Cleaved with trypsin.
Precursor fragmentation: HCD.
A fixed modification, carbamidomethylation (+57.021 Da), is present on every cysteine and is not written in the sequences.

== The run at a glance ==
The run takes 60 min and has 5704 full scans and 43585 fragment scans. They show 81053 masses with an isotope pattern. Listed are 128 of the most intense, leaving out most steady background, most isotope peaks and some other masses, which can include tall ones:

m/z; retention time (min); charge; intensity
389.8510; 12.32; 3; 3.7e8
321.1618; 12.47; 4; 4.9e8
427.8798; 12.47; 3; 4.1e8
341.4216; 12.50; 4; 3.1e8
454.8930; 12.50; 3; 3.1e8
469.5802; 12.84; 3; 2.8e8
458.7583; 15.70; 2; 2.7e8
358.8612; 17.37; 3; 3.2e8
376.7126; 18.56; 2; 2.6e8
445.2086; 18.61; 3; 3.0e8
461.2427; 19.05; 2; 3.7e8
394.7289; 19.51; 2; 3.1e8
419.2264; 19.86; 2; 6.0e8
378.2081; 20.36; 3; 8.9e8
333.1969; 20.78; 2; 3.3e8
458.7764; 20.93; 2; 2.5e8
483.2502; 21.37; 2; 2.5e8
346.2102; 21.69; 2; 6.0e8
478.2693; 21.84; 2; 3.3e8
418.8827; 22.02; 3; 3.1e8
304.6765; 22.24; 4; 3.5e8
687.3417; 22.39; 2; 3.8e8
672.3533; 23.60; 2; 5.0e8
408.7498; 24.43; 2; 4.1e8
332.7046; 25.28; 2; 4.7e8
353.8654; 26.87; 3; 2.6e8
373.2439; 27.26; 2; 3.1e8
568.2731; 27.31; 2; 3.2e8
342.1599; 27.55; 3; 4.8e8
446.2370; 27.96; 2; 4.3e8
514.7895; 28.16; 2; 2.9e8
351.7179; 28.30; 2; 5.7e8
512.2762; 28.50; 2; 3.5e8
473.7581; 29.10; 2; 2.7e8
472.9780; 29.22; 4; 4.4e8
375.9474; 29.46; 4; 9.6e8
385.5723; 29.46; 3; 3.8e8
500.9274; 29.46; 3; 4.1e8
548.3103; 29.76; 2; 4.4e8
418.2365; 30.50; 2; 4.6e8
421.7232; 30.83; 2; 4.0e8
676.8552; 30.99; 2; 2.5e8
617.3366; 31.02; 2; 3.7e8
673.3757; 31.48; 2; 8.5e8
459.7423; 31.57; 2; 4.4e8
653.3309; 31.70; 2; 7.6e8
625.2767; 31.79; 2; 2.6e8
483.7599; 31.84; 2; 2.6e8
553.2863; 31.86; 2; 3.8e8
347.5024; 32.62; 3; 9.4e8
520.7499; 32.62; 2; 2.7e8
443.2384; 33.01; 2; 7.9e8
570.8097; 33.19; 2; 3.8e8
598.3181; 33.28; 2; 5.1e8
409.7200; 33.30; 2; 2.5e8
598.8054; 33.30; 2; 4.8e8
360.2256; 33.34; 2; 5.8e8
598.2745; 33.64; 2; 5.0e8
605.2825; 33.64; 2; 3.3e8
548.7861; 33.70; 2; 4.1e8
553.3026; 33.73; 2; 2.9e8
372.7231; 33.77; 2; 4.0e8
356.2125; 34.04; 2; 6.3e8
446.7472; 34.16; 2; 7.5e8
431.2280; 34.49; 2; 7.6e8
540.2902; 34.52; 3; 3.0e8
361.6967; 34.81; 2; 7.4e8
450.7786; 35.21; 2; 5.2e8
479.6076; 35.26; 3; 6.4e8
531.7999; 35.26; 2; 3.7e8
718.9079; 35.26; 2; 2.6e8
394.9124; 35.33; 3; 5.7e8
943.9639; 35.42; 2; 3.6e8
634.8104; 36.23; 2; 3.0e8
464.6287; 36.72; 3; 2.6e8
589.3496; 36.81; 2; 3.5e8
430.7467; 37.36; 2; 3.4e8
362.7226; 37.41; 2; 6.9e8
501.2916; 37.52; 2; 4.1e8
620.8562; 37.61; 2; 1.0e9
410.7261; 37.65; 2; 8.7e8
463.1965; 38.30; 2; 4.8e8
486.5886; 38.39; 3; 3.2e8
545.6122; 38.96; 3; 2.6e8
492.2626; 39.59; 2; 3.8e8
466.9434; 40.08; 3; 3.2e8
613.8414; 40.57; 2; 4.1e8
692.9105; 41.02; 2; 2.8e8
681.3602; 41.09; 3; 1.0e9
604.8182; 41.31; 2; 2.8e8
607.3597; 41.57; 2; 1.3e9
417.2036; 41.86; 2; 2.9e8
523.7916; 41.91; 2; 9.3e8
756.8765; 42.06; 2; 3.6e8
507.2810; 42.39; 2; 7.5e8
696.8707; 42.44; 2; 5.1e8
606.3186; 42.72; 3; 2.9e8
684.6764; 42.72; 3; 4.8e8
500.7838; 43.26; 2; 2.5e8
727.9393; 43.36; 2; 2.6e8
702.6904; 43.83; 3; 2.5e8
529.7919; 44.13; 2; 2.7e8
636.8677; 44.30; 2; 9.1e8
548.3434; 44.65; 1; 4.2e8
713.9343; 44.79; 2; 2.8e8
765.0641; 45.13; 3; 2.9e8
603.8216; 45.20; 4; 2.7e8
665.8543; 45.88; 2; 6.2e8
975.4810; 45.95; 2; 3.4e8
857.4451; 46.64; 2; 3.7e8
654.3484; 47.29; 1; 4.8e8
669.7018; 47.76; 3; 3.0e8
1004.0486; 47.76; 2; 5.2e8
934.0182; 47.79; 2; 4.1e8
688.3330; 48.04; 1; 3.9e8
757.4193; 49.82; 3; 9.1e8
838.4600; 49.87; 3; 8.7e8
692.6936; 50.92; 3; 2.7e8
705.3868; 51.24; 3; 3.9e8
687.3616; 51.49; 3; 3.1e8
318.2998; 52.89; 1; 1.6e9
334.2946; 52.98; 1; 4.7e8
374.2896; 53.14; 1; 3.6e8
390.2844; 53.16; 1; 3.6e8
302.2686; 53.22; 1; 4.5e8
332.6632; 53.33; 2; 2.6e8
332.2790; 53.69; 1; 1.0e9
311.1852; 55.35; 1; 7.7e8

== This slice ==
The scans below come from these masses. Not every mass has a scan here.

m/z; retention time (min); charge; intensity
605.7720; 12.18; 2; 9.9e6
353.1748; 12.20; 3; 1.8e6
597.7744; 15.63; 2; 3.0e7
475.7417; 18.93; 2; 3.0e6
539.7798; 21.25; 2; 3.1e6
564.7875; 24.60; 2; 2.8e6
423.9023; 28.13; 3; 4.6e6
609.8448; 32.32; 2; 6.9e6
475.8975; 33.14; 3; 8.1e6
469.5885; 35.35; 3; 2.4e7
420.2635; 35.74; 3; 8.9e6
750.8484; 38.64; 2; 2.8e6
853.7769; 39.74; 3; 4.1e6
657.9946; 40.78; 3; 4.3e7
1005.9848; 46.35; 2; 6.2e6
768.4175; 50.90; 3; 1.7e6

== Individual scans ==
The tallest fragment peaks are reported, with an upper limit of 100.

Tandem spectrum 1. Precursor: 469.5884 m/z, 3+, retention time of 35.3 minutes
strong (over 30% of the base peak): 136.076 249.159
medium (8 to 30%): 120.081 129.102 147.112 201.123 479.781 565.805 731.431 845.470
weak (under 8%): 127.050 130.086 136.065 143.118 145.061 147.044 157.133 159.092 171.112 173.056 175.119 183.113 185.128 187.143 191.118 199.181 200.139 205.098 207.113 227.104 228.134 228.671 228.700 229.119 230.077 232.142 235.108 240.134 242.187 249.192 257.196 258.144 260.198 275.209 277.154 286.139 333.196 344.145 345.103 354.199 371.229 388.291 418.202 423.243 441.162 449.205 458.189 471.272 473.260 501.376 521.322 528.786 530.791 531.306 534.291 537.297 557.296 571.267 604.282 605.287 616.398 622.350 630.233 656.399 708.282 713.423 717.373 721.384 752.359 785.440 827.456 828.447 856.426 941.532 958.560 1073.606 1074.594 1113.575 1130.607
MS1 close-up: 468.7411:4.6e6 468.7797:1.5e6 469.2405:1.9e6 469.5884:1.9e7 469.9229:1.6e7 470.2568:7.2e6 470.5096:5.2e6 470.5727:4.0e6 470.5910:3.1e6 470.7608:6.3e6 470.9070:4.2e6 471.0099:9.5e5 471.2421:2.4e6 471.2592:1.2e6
Interpreted peaks:
ion	m/z
y1 +K	147.11
y2 +K	275.21
y3 +L	388.29
y4 +L	501.38
y5 +D	616.40
y6 +D	731.43
y7 +N	845.47
y7(2+)	423.24
y8 +L	958.56
y8(2+)	479.78
y9(2+) +D	537.30
y10 +G	1130.61
y10(2+)	565.81
y11(2+) +L	622.35
b2 +YL	277.15
b4 +GD	449.21
y1-H2O	129.10
y1-NH3	130.09
y2-H2O	257.20
y6-H2O	713.42
y7-H2O	827.46
y7-NH3	828.45
y8-NH3	941.53
y8-NH3(2+)	471.27
y9-NH3(2+)	528.79
y10-NH3	1113.58
y10-NH3(2+)	557.30
a2	249.16
int. LG-CO	143.12
int. GD-CO	145.06
int. LG	171.11
int. GD	173.06
int. LN-CO	200.14
int. DL-CO	201.12
int. LN	228.13
int. DL	229.12
int. ND	230.08
int. LK	242.19
int. LGD	286.14
int. DDL	344.15
int. NDD	345.10
int. DLND	458.19
immonium Y	136.08
Peptide call: YLGDLNDDLLKK
Certainty: 99%

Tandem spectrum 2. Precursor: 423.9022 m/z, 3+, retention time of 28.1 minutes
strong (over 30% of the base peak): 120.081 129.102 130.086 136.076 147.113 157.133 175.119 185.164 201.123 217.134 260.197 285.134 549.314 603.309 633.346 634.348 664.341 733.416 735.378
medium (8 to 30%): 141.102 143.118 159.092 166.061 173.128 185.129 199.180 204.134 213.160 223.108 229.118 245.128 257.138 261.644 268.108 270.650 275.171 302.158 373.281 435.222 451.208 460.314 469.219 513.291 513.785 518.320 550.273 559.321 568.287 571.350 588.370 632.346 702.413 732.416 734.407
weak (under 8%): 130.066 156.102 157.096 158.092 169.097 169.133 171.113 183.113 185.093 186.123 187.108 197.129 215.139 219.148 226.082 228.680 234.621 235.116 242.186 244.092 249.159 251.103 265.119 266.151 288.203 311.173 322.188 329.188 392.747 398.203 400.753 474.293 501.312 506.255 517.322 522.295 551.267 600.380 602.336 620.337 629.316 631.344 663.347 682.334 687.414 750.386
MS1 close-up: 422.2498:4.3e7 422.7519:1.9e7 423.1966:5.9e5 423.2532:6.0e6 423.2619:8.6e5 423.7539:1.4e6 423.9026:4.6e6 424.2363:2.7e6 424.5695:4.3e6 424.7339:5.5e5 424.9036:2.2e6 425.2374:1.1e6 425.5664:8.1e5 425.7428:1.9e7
Interpreted peaks:
ion	m/z
y1 +K	147.11
y2 +I	260.20
y3 +I	373.28
y4 +S	460.31
y5 +Q	588.37
y6 +N	702.41
b2 +FH	285.13
b4 +PS	469.22
b4(2+)	235.12
b5 +V	568.29
b6 +N	682.33
y1-H2O	129.10
y1-NH3	130.09
y2-H2O	242.19
y5-NH3	571.35
b4-H2O	451.21
b5-H2O	550.27
a2	257.14
int. PSVN	398.20
immonium F	120.08
Peptide call: FHPSVNQSIIK
Certainty: 99%

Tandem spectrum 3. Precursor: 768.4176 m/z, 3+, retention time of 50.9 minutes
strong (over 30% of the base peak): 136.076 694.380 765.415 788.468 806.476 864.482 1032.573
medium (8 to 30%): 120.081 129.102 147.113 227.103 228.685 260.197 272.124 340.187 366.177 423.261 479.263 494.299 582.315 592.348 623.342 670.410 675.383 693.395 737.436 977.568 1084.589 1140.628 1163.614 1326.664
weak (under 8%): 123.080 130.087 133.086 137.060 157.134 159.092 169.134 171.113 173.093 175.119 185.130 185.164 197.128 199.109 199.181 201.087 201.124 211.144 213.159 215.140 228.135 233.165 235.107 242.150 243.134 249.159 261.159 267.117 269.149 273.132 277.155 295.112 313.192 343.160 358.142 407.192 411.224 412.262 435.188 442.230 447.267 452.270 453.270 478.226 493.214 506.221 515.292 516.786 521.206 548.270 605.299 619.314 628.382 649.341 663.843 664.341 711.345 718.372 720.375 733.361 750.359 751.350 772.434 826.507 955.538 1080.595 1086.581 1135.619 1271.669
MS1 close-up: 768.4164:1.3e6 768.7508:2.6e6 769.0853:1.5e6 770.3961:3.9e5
Interpreted peaks:
ion	m/z
y1 +K	147.11
y2 +L	260.20
y3 +Y	423.26
y4 +A	494.30
y5 +E	623.34
y6 +A	694.38
y7 +A	765.42
y8 +V	864.48
y9 +L	977.57
y10 +Y	1140.63
y11 +M	1271.67
b3 +DIH	366.18
b4 +I	479.26
b5 +I	592.35
b6 +T	693.40
b7 +L	806.48
b8(2+) +P	452.27
b9 +E	1032.57
b9(2+)	516.79
b10 +M	1163.61
b10(2+)	582.32
b11 +Y	1326.66
b11(2+)	663.84
b12(2+) +L	720.38
y1-H2O	129.10
y1-NH3	130.09
b6-H2O	675.38
b7-H2O	788.47
a2	201.12
a10	1135.62
int. VA	171.11
int. AE-CO	173.09
int. LV-CO	185.16
int. IT-H2O	197.13
int. PE-CO	199.11
int. AE	201.09
int. LP	211.14
int. LV	213.16
int. IT	215.14
int. PE	227.10
int. AY	235.11
int. VAA	242.15
int. YL-CO	249.16
int. MY-CO	267.12
int. AAE	272.12
int. YL	277.16
int. MY	295.11
int. LPE	340.19
int. AAEA	343.16
int. PEM	358.14
int. AEAY	435.19
int. PEMY	521.21
int. PEMYLV	733.36
immonium Y	136.08
b11(2+) M+1	664.34
Peptide call: DIHIITLPEMYLVAAEAYLK
Certainty: 99%

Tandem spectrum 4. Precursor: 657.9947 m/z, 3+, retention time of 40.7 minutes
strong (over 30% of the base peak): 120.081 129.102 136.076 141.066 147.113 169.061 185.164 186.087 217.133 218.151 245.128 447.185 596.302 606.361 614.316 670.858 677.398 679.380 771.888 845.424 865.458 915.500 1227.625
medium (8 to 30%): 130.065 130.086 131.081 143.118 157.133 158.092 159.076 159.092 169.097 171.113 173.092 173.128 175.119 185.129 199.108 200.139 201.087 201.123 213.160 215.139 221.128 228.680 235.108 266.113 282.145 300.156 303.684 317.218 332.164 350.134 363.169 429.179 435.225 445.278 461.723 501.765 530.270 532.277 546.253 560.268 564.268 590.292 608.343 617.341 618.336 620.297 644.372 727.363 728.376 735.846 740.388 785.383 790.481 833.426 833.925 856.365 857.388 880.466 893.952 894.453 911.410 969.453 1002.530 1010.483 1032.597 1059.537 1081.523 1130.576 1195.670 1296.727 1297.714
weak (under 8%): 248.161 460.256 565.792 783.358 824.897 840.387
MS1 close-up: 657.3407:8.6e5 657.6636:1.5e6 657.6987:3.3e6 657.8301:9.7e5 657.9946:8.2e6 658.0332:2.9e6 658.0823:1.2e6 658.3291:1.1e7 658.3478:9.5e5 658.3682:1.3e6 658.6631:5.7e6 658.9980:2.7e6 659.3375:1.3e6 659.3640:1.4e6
Interpreted peaks:
ion	m/z
y1 +K	147.11
y2 +T	248.16
y8	911.41
b9	915.50
b10 +S	1002.53
b10(2+)	501.77
b11 +G	1059.54
b11(2+)	530.27
y1-H2O	129.10
y1-NH3	130.09
y5-H2O	564.27
b16-NH3(2+)	824.90
immonium Y	136.08
Peptide call: VM[Oxidation]KLIDGAASGNNTNYGTK isolated at M+2
Certainty: 25%

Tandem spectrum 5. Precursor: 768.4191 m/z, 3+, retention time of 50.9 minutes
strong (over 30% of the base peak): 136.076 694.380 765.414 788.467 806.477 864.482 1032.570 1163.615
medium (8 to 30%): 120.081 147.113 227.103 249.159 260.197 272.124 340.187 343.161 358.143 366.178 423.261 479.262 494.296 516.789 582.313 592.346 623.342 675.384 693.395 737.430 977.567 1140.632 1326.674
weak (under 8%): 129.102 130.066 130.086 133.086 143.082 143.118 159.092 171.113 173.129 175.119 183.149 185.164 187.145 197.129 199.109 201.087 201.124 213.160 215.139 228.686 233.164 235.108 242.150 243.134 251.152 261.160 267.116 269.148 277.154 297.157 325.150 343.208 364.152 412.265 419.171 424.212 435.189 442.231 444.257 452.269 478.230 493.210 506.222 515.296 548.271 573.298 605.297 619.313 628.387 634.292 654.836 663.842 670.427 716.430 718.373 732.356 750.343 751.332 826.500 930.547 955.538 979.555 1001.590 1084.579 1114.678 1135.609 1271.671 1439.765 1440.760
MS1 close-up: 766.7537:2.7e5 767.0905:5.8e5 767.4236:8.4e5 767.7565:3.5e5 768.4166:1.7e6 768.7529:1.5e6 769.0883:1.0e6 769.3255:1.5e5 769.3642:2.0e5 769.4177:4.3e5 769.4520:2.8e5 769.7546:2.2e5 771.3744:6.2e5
The same precursor as scan 3 and at about the same time. Shared peaks include scan 3's y4, y5, y6, y7, y8, y9, y10 and y11.
Interpreted peaks:
ion	m/z
y1 +K	147.11
y2 +L	260.20
y3 +Y	423.26
y4 +A	494.30
y5 +E	623.34
y6 +A	694.38
y7 +A	765.41
y8 +V	864.48
y9 +L	977.57
y10 +Y	1140.63
y11 +M	1271.67
b3 +DIH	366.18
b4 +I	479.26
b5 +I	592.35
b6 +T	693.40
b7 +L	806.48
b8(2+) +P	452.27
b9 +E	1032.57
b9(2+)	516.79
b10 +M	1163.62
b10(2+)	582.31
b11 +Y	1326.67
b11(2+)	663.84
b12 +L	1439.77
y1-H2O	129.10
y1-NH3	130.09
b6-H2O	675.38
b7-H2O	788.47
b11-H2O(2+)	654.84
a2	201.12
int. AA	143.08
int. VA-CO	143.12
int. VA	171.11
int. LV-CO	185.16
int. IT-CO	187.15
int. IT-H2O	197.13
int. PE-CO	199.11
int. AE	201.09
int. LV	213.16
int. IT	215.14
int. PE	227.10
int. AY	235.11
int. VAA	242.15
int. YL-CO	249.16
int. IH	251.15
int. AAE	272.12
int. YL	277.15
int. LPE	340.19
int. AAEA	343.16
int. PEM	358.14
int. EAY	364.15
int. AEAY	435.19
int. PEMYL	634.29
immonium Y	136.08
b12 M+1	1440.76
Peptide call: DIHIITLPEMYLVAAEAYLK
Certainty: 99%

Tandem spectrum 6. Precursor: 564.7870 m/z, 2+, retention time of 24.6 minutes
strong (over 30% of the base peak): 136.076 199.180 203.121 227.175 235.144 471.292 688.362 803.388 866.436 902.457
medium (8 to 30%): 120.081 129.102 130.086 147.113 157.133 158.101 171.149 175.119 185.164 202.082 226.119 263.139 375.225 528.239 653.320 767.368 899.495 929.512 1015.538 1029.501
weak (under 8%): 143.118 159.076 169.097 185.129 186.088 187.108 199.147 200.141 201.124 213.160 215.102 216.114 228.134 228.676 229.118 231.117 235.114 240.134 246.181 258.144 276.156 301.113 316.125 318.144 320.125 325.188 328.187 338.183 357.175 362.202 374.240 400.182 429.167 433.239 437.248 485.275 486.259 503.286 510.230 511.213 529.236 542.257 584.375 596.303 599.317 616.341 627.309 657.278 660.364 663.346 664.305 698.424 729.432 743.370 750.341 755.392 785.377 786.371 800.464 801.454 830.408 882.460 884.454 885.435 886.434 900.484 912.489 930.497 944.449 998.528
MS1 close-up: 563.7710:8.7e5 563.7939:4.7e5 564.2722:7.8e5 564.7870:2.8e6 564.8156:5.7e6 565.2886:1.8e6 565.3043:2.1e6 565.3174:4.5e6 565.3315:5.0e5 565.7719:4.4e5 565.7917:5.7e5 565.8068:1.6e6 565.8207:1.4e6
Interpreted peaks:
ion	m/z
y1 +K	147.11
y4 +GSA	362.20
y5 +A	433.24
y6 +Y	596.30
y7 +F	743.37
y8 +S	830.41
y9 +N	944.45
b2 +LA	185.13
b7	767.37
y1-H2O	129.10
y1-NH3	130.09
y2-H2O	200.14
y2-NH3	201.12
b7-NH3	750.34
a2	157.13
immonium F	120.08
immonium Y	136.08
Peptide call: LANSFYAGSAK
Certainty: 90%

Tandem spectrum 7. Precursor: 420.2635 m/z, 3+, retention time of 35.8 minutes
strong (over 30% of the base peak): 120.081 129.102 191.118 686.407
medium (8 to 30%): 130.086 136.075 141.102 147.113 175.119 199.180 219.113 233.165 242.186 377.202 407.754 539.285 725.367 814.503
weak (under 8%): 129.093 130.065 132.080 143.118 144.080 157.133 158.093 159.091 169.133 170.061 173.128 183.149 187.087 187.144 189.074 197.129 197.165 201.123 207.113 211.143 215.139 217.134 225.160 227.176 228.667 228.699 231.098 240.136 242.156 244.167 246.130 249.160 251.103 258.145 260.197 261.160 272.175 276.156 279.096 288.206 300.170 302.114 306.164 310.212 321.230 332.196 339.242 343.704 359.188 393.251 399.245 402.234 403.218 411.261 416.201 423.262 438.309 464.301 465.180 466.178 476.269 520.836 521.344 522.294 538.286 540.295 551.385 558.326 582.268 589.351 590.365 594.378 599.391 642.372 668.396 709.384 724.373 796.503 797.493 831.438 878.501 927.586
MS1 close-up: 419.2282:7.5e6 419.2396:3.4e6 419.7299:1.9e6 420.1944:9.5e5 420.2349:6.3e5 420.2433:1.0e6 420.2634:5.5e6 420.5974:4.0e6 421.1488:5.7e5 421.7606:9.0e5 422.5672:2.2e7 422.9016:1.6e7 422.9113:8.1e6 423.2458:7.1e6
Interpreted peaks:
ion	m/z
y1 +K	147.11
y2 +E	276.16
y3 +T	377.20
y4 +V	476.27
y5 +L	589.35
y6 +P	686.41
y6(2+)	343.70
y7 +K	814.50
y7(2+)	407.75
y8 +I	927.59
y8(2+)	464.30
y9(2+) +I	520.84
y10(2+) +F	594.38
b2 +AF	219.11
b3 +I	332.20
y1-H2O	129.10
y1-NH3	130.09
y2-H2O	258.15
y3-H2O	359.19
y6-H2O	668.40
y7-NH3(2+)	399.25
a2	191.12
int. VT-CO	173.13
int. PL-CO	183.15
int. II-CO	199.18
int. VT	201.12
int. PL	211.14
int. II	227.18
int. TE	231.10
int. FI-CO	233.17
int. IK	242.19
int. FI	261.16
int. PLV	310.21
int. PLVT	411.26
int. KPLV	438.31
immonium F	120.08
Peptide call: AFIIKPLVTEK
Certainty: 99%

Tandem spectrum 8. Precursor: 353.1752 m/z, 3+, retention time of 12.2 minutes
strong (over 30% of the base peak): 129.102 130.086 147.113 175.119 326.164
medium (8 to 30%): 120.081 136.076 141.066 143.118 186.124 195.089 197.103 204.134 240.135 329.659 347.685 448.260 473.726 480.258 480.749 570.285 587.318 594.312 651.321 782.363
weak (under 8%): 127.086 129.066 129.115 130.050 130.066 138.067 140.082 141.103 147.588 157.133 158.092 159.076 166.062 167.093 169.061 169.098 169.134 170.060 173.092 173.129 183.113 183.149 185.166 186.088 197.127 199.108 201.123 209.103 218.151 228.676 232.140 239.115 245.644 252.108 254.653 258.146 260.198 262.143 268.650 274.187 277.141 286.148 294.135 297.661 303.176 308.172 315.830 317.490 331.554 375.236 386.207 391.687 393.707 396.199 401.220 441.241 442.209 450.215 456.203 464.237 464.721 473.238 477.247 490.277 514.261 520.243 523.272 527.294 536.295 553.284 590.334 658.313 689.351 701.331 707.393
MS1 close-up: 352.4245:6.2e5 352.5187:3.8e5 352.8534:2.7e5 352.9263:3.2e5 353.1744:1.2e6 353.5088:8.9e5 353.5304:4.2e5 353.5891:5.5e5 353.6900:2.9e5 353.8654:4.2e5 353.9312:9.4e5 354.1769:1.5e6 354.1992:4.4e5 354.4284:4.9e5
Interpreted peaks:
ion	m/z
y1 +K	147.11
b2(2+) +HR	147.59
b4 +LE	536.30
b4(2+)	268.65
b5 +D	651.32
b5(2+)	326.16
b6 +M	782.36
b6(2+)	391.69
b7(2+) +E	456.20
y1-H2O	129.10
y1-NH3	130.09
y2-H2O	258.15
y2-NH3(2+)	130.07
b2-NH3	277.14
int. RLED	514.26
immonium R	129.12
Peptide call: HRLEDMEK
Certainty: 90%

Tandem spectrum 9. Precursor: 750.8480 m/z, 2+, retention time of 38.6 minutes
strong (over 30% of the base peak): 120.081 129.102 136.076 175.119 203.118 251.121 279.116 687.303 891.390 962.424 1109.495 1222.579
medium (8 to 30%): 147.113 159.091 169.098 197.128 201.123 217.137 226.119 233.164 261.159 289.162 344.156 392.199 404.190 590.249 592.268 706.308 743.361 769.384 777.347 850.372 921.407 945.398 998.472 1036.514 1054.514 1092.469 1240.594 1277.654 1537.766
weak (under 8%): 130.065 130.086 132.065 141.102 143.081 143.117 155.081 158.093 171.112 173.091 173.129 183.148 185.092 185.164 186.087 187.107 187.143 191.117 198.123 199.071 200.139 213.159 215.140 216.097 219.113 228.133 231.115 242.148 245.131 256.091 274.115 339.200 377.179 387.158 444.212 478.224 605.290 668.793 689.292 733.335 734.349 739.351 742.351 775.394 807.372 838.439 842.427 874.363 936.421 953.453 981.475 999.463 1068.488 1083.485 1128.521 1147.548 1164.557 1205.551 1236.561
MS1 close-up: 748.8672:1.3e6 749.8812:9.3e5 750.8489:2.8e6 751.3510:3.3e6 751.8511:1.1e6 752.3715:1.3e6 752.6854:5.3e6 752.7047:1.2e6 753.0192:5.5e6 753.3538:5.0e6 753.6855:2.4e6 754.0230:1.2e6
Interpreted peaks:
ion	m/z
y1 +R	175.12
y3 +SD	377.18
y4 +T	478.22
y5 +N	592.27
y6 +N	706.31
y7 +A	777.35
y8 +N	891.39
y9 +A	962.42
y10 +F	1109.50
y11 +L	1222.58
b2 +FM	279.12
b3 +L	392.20
y1-NH3	158.09
y8-NH3	874.36
y9-NH3	945.40
y10-NH3	1092.47
y11-NH3	1205.55
y12-NH3(2+)	668.79
a2	251.12
int. AN	186.09
int. FA-CO	191.12
int. NT	216.10
int. ML-CO	217.14
int. FA	219.11
int. LF-CO	233.16
int. ML	245.13
int. LF	261.16
int. FANA	404.19
immonium F	120.08
Peptide call: FMLFANANNTSDR
Certainty: 50%
Alternatives: FMIFANANNTSDR, 50%
These differ only by I and L, which have the same mass.

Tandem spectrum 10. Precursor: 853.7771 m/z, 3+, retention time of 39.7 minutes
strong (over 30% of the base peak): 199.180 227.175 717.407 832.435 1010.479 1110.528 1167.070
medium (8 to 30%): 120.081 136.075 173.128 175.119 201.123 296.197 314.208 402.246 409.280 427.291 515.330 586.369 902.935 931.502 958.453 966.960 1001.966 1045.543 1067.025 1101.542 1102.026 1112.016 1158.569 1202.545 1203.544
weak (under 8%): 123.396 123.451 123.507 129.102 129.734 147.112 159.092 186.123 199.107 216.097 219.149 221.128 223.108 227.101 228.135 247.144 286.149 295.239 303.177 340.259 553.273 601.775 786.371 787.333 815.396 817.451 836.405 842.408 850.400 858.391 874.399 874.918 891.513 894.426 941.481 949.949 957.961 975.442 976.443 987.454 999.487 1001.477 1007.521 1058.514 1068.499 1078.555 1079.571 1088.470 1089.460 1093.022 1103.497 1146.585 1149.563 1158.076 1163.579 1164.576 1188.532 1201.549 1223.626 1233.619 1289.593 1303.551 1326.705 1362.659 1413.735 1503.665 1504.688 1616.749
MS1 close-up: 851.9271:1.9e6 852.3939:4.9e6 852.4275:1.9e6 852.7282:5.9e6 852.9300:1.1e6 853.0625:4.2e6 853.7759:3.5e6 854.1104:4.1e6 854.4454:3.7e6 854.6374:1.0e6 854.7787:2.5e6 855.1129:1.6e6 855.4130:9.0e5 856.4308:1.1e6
Interpreted peaks:
ion	m/z
y1 +R	175.12
y2 +Q	303.18
y3 +V	402.25
y4 +L	515.33
y5 +A	586.37
y6 +M	717.41
y7 +D	832.44
y8 +V	931.50
y9 +N	1045.54
y10 +T	1146.59
y11 +S	1233.62
y12 +E	1362.66
y16(2+)	902.94
y17(2+) +Q	966.96
y18(2+) +S	1010.48
y19(2+) +L	1067.03
y20(2+) +S	1110.53
y21(2+) +I	1167.07
y22(2+) +L	1223.63
b2 +LL	227.18
b3 +I	340.26
b4 +S	427.29
b12	1326.71
b13 +S	1413.74
y2-NH3	286.15
y16-NH3(2+)	894.43
y17-H2O(2+)	957.96
y17-NH3(2+)	958.45
y18-H2O(2+)	1001.48
y18-NH3(2+)	1001.97
y19-NH3(2+)	1058.51
y20-H2O(2+)	1101.54
y20-NH3(2+)	1102.03
y21-H2O(2+)	1158.08
y21-NH3(2+)	1158.57
b4-H2O	409.28
a2	199.18
int. IS-CO	173.13
int. IS	201.12
int. SQ	216.10
int. VQ	228.14
int. LIS-H2O	296.20
int. LIS	314.21
Peptide call: LLISLSQGNRDESTNVDMALVQR
Certainty: 99%

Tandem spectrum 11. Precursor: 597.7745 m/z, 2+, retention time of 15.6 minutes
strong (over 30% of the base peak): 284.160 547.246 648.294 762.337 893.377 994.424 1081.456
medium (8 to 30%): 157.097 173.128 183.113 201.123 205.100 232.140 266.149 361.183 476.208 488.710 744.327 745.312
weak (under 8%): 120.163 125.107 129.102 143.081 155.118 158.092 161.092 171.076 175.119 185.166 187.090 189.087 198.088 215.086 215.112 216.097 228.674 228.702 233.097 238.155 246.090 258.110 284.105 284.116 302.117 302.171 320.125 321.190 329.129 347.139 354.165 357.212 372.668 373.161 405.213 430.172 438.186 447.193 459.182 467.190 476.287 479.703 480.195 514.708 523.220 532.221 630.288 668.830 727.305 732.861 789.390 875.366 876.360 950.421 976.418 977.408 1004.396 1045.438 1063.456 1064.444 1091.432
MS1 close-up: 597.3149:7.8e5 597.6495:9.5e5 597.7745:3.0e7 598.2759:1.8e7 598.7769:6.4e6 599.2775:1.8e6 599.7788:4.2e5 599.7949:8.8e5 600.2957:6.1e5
Interpreted peaks:
ion	m/z
y1 +R	175.12
y2 +G	232.14
y3 +E	361.18
y4 +D	476.21
y7 +NTA	762.34
y8 +M	893.38
y8(2+)	447.19
y9 +T	994.42
y10 +S	1081.46
b2 +LS	201.12
b3 +T	302.17
y1-NH3	158.09
y2-NH3	215.11
y4-NH3	459.18
y7-H2O	744.33
y7-NH3	745.31
y7-H2O(2+)	372.67
y7-NH3(2+)	373.16
y8-H2O	875.37
y8-H2O(2+)	438.19
y9-H2O	976.42
y9-H2O(2+)	488.71
y10-H2O	1063.46
y10-H2O(2+)	532.22
b2-H2O	183.11
b3-H2O	284.16
b6-H2O	630.29
a2	173.13
int. ST-CO	161.09
int. ST-H2O	171.08
int. ST	189.09
int. NT-H2O	198.09
int. TM-CO	205.10
int. TM-H2O	215.09
int. NT	216.10
int. TM	233.10
int. MN	246.09
int. STM-H2O	302.12
int. STM	320.13
int. TMN-H2O	329.13
int. TMN	347.14
Peptide call: LSTMNTADEGR
Certainty: 99%

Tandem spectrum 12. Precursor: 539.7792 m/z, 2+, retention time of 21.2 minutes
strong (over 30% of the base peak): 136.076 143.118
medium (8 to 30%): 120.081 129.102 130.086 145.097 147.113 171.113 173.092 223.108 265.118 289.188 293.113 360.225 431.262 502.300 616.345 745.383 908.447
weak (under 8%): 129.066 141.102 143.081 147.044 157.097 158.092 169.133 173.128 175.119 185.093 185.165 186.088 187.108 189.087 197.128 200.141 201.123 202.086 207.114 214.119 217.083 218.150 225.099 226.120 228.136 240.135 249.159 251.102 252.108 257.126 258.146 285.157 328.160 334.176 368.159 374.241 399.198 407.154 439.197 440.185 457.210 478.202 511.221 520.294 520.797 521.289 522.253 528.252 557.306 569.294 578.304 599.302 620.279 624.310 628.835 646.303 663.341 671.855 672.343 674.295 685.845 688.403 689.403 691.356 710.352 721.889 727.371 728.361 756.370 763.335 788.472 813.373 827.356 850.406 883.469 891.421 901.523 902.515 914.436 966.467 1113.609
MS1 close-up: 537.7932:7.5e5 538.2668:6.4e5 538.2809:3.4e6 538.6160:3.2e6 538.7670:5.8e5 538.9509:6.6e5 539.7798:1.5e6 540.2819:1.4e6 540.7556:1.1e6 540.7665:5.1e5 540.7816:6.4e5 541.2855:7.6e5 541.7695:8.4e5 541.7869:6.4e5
Interpreted peaks:
ion	m/z
y1 +K	147.11
y2 +A	218.15
y3 +A	289.19
y4 +A	360.23
y5 +A	431.26
y6 +A	502.30
y7 +N	616.35
y8 +E	745.38
y9 +Y	908.45
b2 +GI	171.11
b3 +Y	334.18
y1-H2O	129.10
y1-NH3	130.09
y2-H2O	200.14
y2-NH3	201.12
y8-H2O	727.37
y8-NH3	728.36
y9-NH3	891.42
b10-H2O	914.44
a2	143.12
int. AA	143.08
int. NA-CO	158.09
int. NA	186.09
int. AAA	214.12
int. NAA	257.13
int. YE-CO	265.12
int. AAAA	285.16
int. YE	293.11
int. NAAA	328.16
int. YEN	407.15
immonium Y	136.08
Peptide call: GIYENAAAAAK
Certainty: 99%

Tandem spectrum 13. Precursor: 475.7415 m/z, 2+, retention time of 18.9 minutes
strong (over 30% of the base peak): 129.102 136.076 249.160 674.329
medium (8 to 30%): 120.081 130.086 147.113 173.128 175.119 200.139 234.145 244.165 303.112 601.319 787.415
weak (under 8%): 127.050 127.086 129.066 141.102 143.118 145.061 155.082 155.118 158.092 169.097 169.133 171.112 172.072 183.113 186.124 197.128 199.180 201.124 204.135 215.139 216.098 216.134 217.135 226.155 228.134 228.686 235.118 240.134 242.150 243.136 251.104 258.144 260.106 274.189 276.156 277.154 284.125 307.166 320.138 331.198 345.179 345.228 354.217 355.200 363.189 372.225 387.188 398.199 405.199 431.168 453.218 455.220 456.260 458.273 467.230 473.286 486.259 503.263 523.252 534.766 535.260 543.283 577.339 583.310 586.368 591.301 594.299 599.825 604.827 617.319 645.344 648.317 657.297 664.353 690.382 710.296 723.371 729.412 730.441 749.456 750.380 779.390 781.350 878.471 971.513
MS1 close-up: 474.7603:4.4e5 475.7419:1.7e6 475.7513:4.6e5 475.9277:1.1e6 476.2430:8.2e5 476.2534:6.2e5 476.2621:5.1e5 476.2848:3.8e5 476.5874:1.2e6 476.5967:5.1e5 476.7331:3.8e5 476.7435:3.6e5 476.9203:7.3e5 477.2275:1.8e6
Interpreted peaks:
ion	m/z
y1 +K	147.11
y2 +P	244.17
y3 +Q	372.23
y4 +M	503.26
y6 +GN	674.33
y7 +I	787.42
b2 +YI	277.15
y1-H2O	129.10
y1-NH3	130.09
y2-H2O	226.16
y3-NH3	355.20
y6-NH3	657.30
a2	249.16
precursor-NH3(2+)	467.23
int. IG-CO	143.12
int. IG	171.11
int. GN	172.07
int. MQ	260.11
int. GNM	303.11
int. GNMQ	431.17
immonium Y	136.08
Peptide call: YIGNMQPK
Certainty: 98%
Further peaks fit a co-eluting peptide: NLLNNQKPVEEK, charge 3, m/z 475.93; its peaks: b2 228.13, y2 276.16, y3 405.20, y5 601.32, y6 729.41, y8 971.51

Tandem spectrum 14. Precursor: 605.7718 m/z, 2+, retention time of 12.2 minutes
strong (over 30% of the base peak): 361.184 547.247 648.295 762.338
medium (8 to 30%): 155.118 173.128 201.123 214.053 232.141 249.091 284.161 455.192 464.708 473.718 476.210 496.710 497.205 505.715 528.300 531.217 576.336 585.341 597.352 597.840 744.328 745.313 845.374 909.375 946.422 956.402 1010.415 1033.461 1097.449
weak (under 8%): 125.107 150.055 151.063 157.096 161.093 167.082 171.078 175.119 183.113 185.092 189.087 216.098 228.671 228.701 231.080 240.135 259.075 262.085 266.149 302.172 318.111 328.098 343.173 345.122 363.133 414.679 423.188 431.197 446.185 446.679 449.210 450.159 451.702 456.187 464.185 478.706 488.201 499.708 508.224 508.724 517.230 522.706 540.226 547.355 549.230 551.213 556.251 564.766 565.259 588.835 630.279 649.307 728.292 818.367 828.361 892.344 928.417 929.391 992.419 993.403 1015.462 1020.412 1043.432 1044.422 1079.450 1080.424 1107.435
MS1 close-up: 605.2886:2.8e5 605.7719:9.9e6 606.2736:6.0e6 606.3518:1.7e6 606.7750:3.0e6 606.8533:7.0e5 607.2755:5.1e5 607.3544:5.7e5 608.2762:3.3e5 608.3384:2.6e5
Against scan 11, this peptide measures about 15.99 Da heavier. Recurring here: scan 11's b2, b3, y1, y2, y3, y4 and y7. Shifted by that mass, divided by the ion's charge: that scan's y8 to 909.38, y8(2+) to 455.19, y9 to 1010.42, y10 to 1097.45.
Interpreted peaks:
ion	m/z
y1 +R	175.12
y2 +G	232.14
y3 +E	361.18
y4 +D	476.21
y5 +A	547.25
y6 +T	648.30
y7 +N	762.34
y8 +M[Oxidation]	909.38
y8(2+)	455.19
y9 +T	1010.42
y9(2+)	505.72
y10 +S	1097.45
y10(2+)	549.23
b2 +LS	201.12
b3 +T	302.17
b4 +M[Oxidation]	449.21
y3-H2O	343.17
y6-H2O	630.28
y7-H2O	744.33
y7-NH3	745.31
y8-CH4SO	845.37
y8-NH3	892.34
y8-CH4SO(2+)	423.19
y8-H2O(2+)	446.19
y8-NH3(2+)	446.68
y9-CH4SO	946.42
y9-H2O	992.42
y9-NH3	993.40
y9-CH4SO(2+)	473.72
y9-H2O(2+)	496.71
y9-NH3(2+)	497.21
y10-CH4SO	1033.46
y10-H2O	1079.45
y10-NH3	1080.42
y10-CH4SO(2+)	517.23
y10-H2O(2+)	540.23
b2-H2O	183.11
b3-H2O	284.16
b4-H2O	431.20
a2	173.13
int. ST-CO	161.09
int. ST-H2O	171.08
int. ST	189.09
int. NT	216.10
int. TM[Oxidation]-H2O	231.08
int. TM[Oxidation]	249.09
int. M[Oxidation]N	262.09
int. TM[Oxidation]N-H2O	345.12
int. TM[Oxidation]N	363.13
int. TM[Oxidation]NT	464.19
Peptide call: LSTM[Oxidation]NTADEGR
Certainty: 99%

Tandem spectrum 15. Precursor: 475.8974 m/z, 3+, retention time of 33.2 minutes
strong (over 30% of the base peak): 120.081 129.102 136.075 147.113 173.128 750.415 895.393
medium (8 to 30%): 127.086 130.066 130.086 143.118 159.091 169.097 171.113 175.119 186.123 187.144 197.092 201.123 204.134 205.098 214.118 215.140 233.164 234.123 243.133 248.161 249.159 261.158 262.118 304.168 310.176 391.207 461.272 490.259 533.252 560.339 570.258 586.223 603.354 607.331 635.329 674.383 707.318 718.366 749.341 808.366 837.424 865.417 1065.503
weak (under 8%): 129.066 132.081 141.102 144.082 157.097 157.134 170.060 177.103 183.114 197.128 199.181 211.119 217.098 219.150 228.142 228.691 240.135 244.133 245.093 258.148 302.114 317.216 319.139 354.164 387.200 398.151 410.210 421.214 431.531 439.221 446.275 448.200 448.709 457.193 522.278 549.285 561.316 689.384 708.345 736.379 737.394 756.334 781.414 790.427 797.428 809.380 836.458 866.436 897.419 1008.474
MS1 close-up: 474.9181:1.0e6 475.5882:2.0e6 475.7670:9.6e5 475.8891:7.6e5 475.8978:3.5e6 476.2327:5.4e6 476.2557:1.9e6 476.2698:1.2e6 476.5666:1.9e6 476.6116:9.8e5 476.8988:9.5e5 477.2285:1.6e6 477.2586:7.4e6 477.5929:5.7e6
Interpreted peaks:
ion	m/z
y1 +K	147.11
y2 +Y	310.18
y3 +E	439.22
y4 +M	570.26
y5 +H	707.32
y5(2+)	354.16
y6 +T	808.37
y7 +S	895.39
y7(2+)	448.20
y8 +L	1008.47
y9 +G	1065.50
y9(2+)	533.25
b2 +VN	214.12
y1-H2O	129.10
y1-NH3	130.09
y3-H2O	421.21
b2-NH3	197.09
a2	186.12
int. NFG	319.14
int. HME	398.15
immonium F	120.08
immonium Y	136.08
Peptide call: VNFGLSTHMEYK
Certainty: 99%

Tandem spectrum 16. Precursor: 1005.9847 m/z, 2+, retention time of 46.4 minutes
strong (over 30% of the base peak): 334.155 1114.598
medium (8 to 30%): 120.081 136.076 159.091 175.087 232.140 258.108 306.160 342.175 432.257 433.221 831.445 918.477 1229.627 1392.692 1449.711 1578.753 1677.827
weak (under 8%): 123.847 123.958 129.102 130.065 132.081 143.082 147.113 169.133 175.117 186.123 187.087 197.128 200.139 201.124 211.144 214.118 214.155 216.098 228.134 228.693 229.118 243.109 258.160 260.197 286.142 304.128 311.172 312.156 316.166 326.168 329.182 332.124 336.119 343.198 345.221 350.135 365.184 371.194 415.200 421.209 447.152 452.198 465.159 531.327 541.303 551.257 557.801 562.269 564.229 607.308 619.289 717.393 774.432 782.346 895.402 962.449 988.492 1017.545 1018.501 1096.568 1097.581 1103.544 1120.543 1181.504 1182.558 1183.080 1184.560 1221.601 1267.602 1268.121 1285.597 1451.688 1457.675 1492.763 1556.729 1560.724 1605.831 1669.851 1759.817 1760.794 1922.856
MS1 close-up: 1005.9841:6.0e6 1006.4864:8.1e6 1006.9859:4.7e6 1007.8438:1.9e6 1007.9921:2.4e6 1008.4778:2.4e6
Interpreted peaks: none
Peptide call: unknown

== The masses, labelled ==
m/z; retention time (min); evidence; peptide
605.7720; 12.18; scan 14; LSTM[Oxidation]NTADEGR
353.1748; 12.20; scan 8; HRLEDMEK
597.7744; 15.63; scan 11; LSTMNTADEGR
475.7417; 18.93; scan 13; YIGNMQPK
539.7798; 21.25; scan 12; GIYENAAAAAK
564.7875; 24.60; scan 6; LANSFYAGSAK
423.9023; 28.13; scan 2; FHPSVNQSIIK
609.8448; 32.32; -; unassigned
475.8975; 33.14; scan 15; VNFGLSTHMEYK
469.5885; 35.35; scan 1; YLGDLNDDLLKK
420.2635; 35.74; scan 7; AFIIKPLVTEK
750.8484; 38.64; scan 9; FMLFANANNTSDR (I or L uncertain)
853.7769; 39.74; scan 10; LLISLSQGNRDESTNVDMALVQR
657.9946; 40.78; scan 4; VM[Oxidation]KLIDGAASGNNTNYGTK isolated at M+2 (only a guess)
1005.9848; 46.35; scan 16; unassigned
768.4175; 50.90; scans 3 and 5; DIHIITLPEMYLVAAEAYLK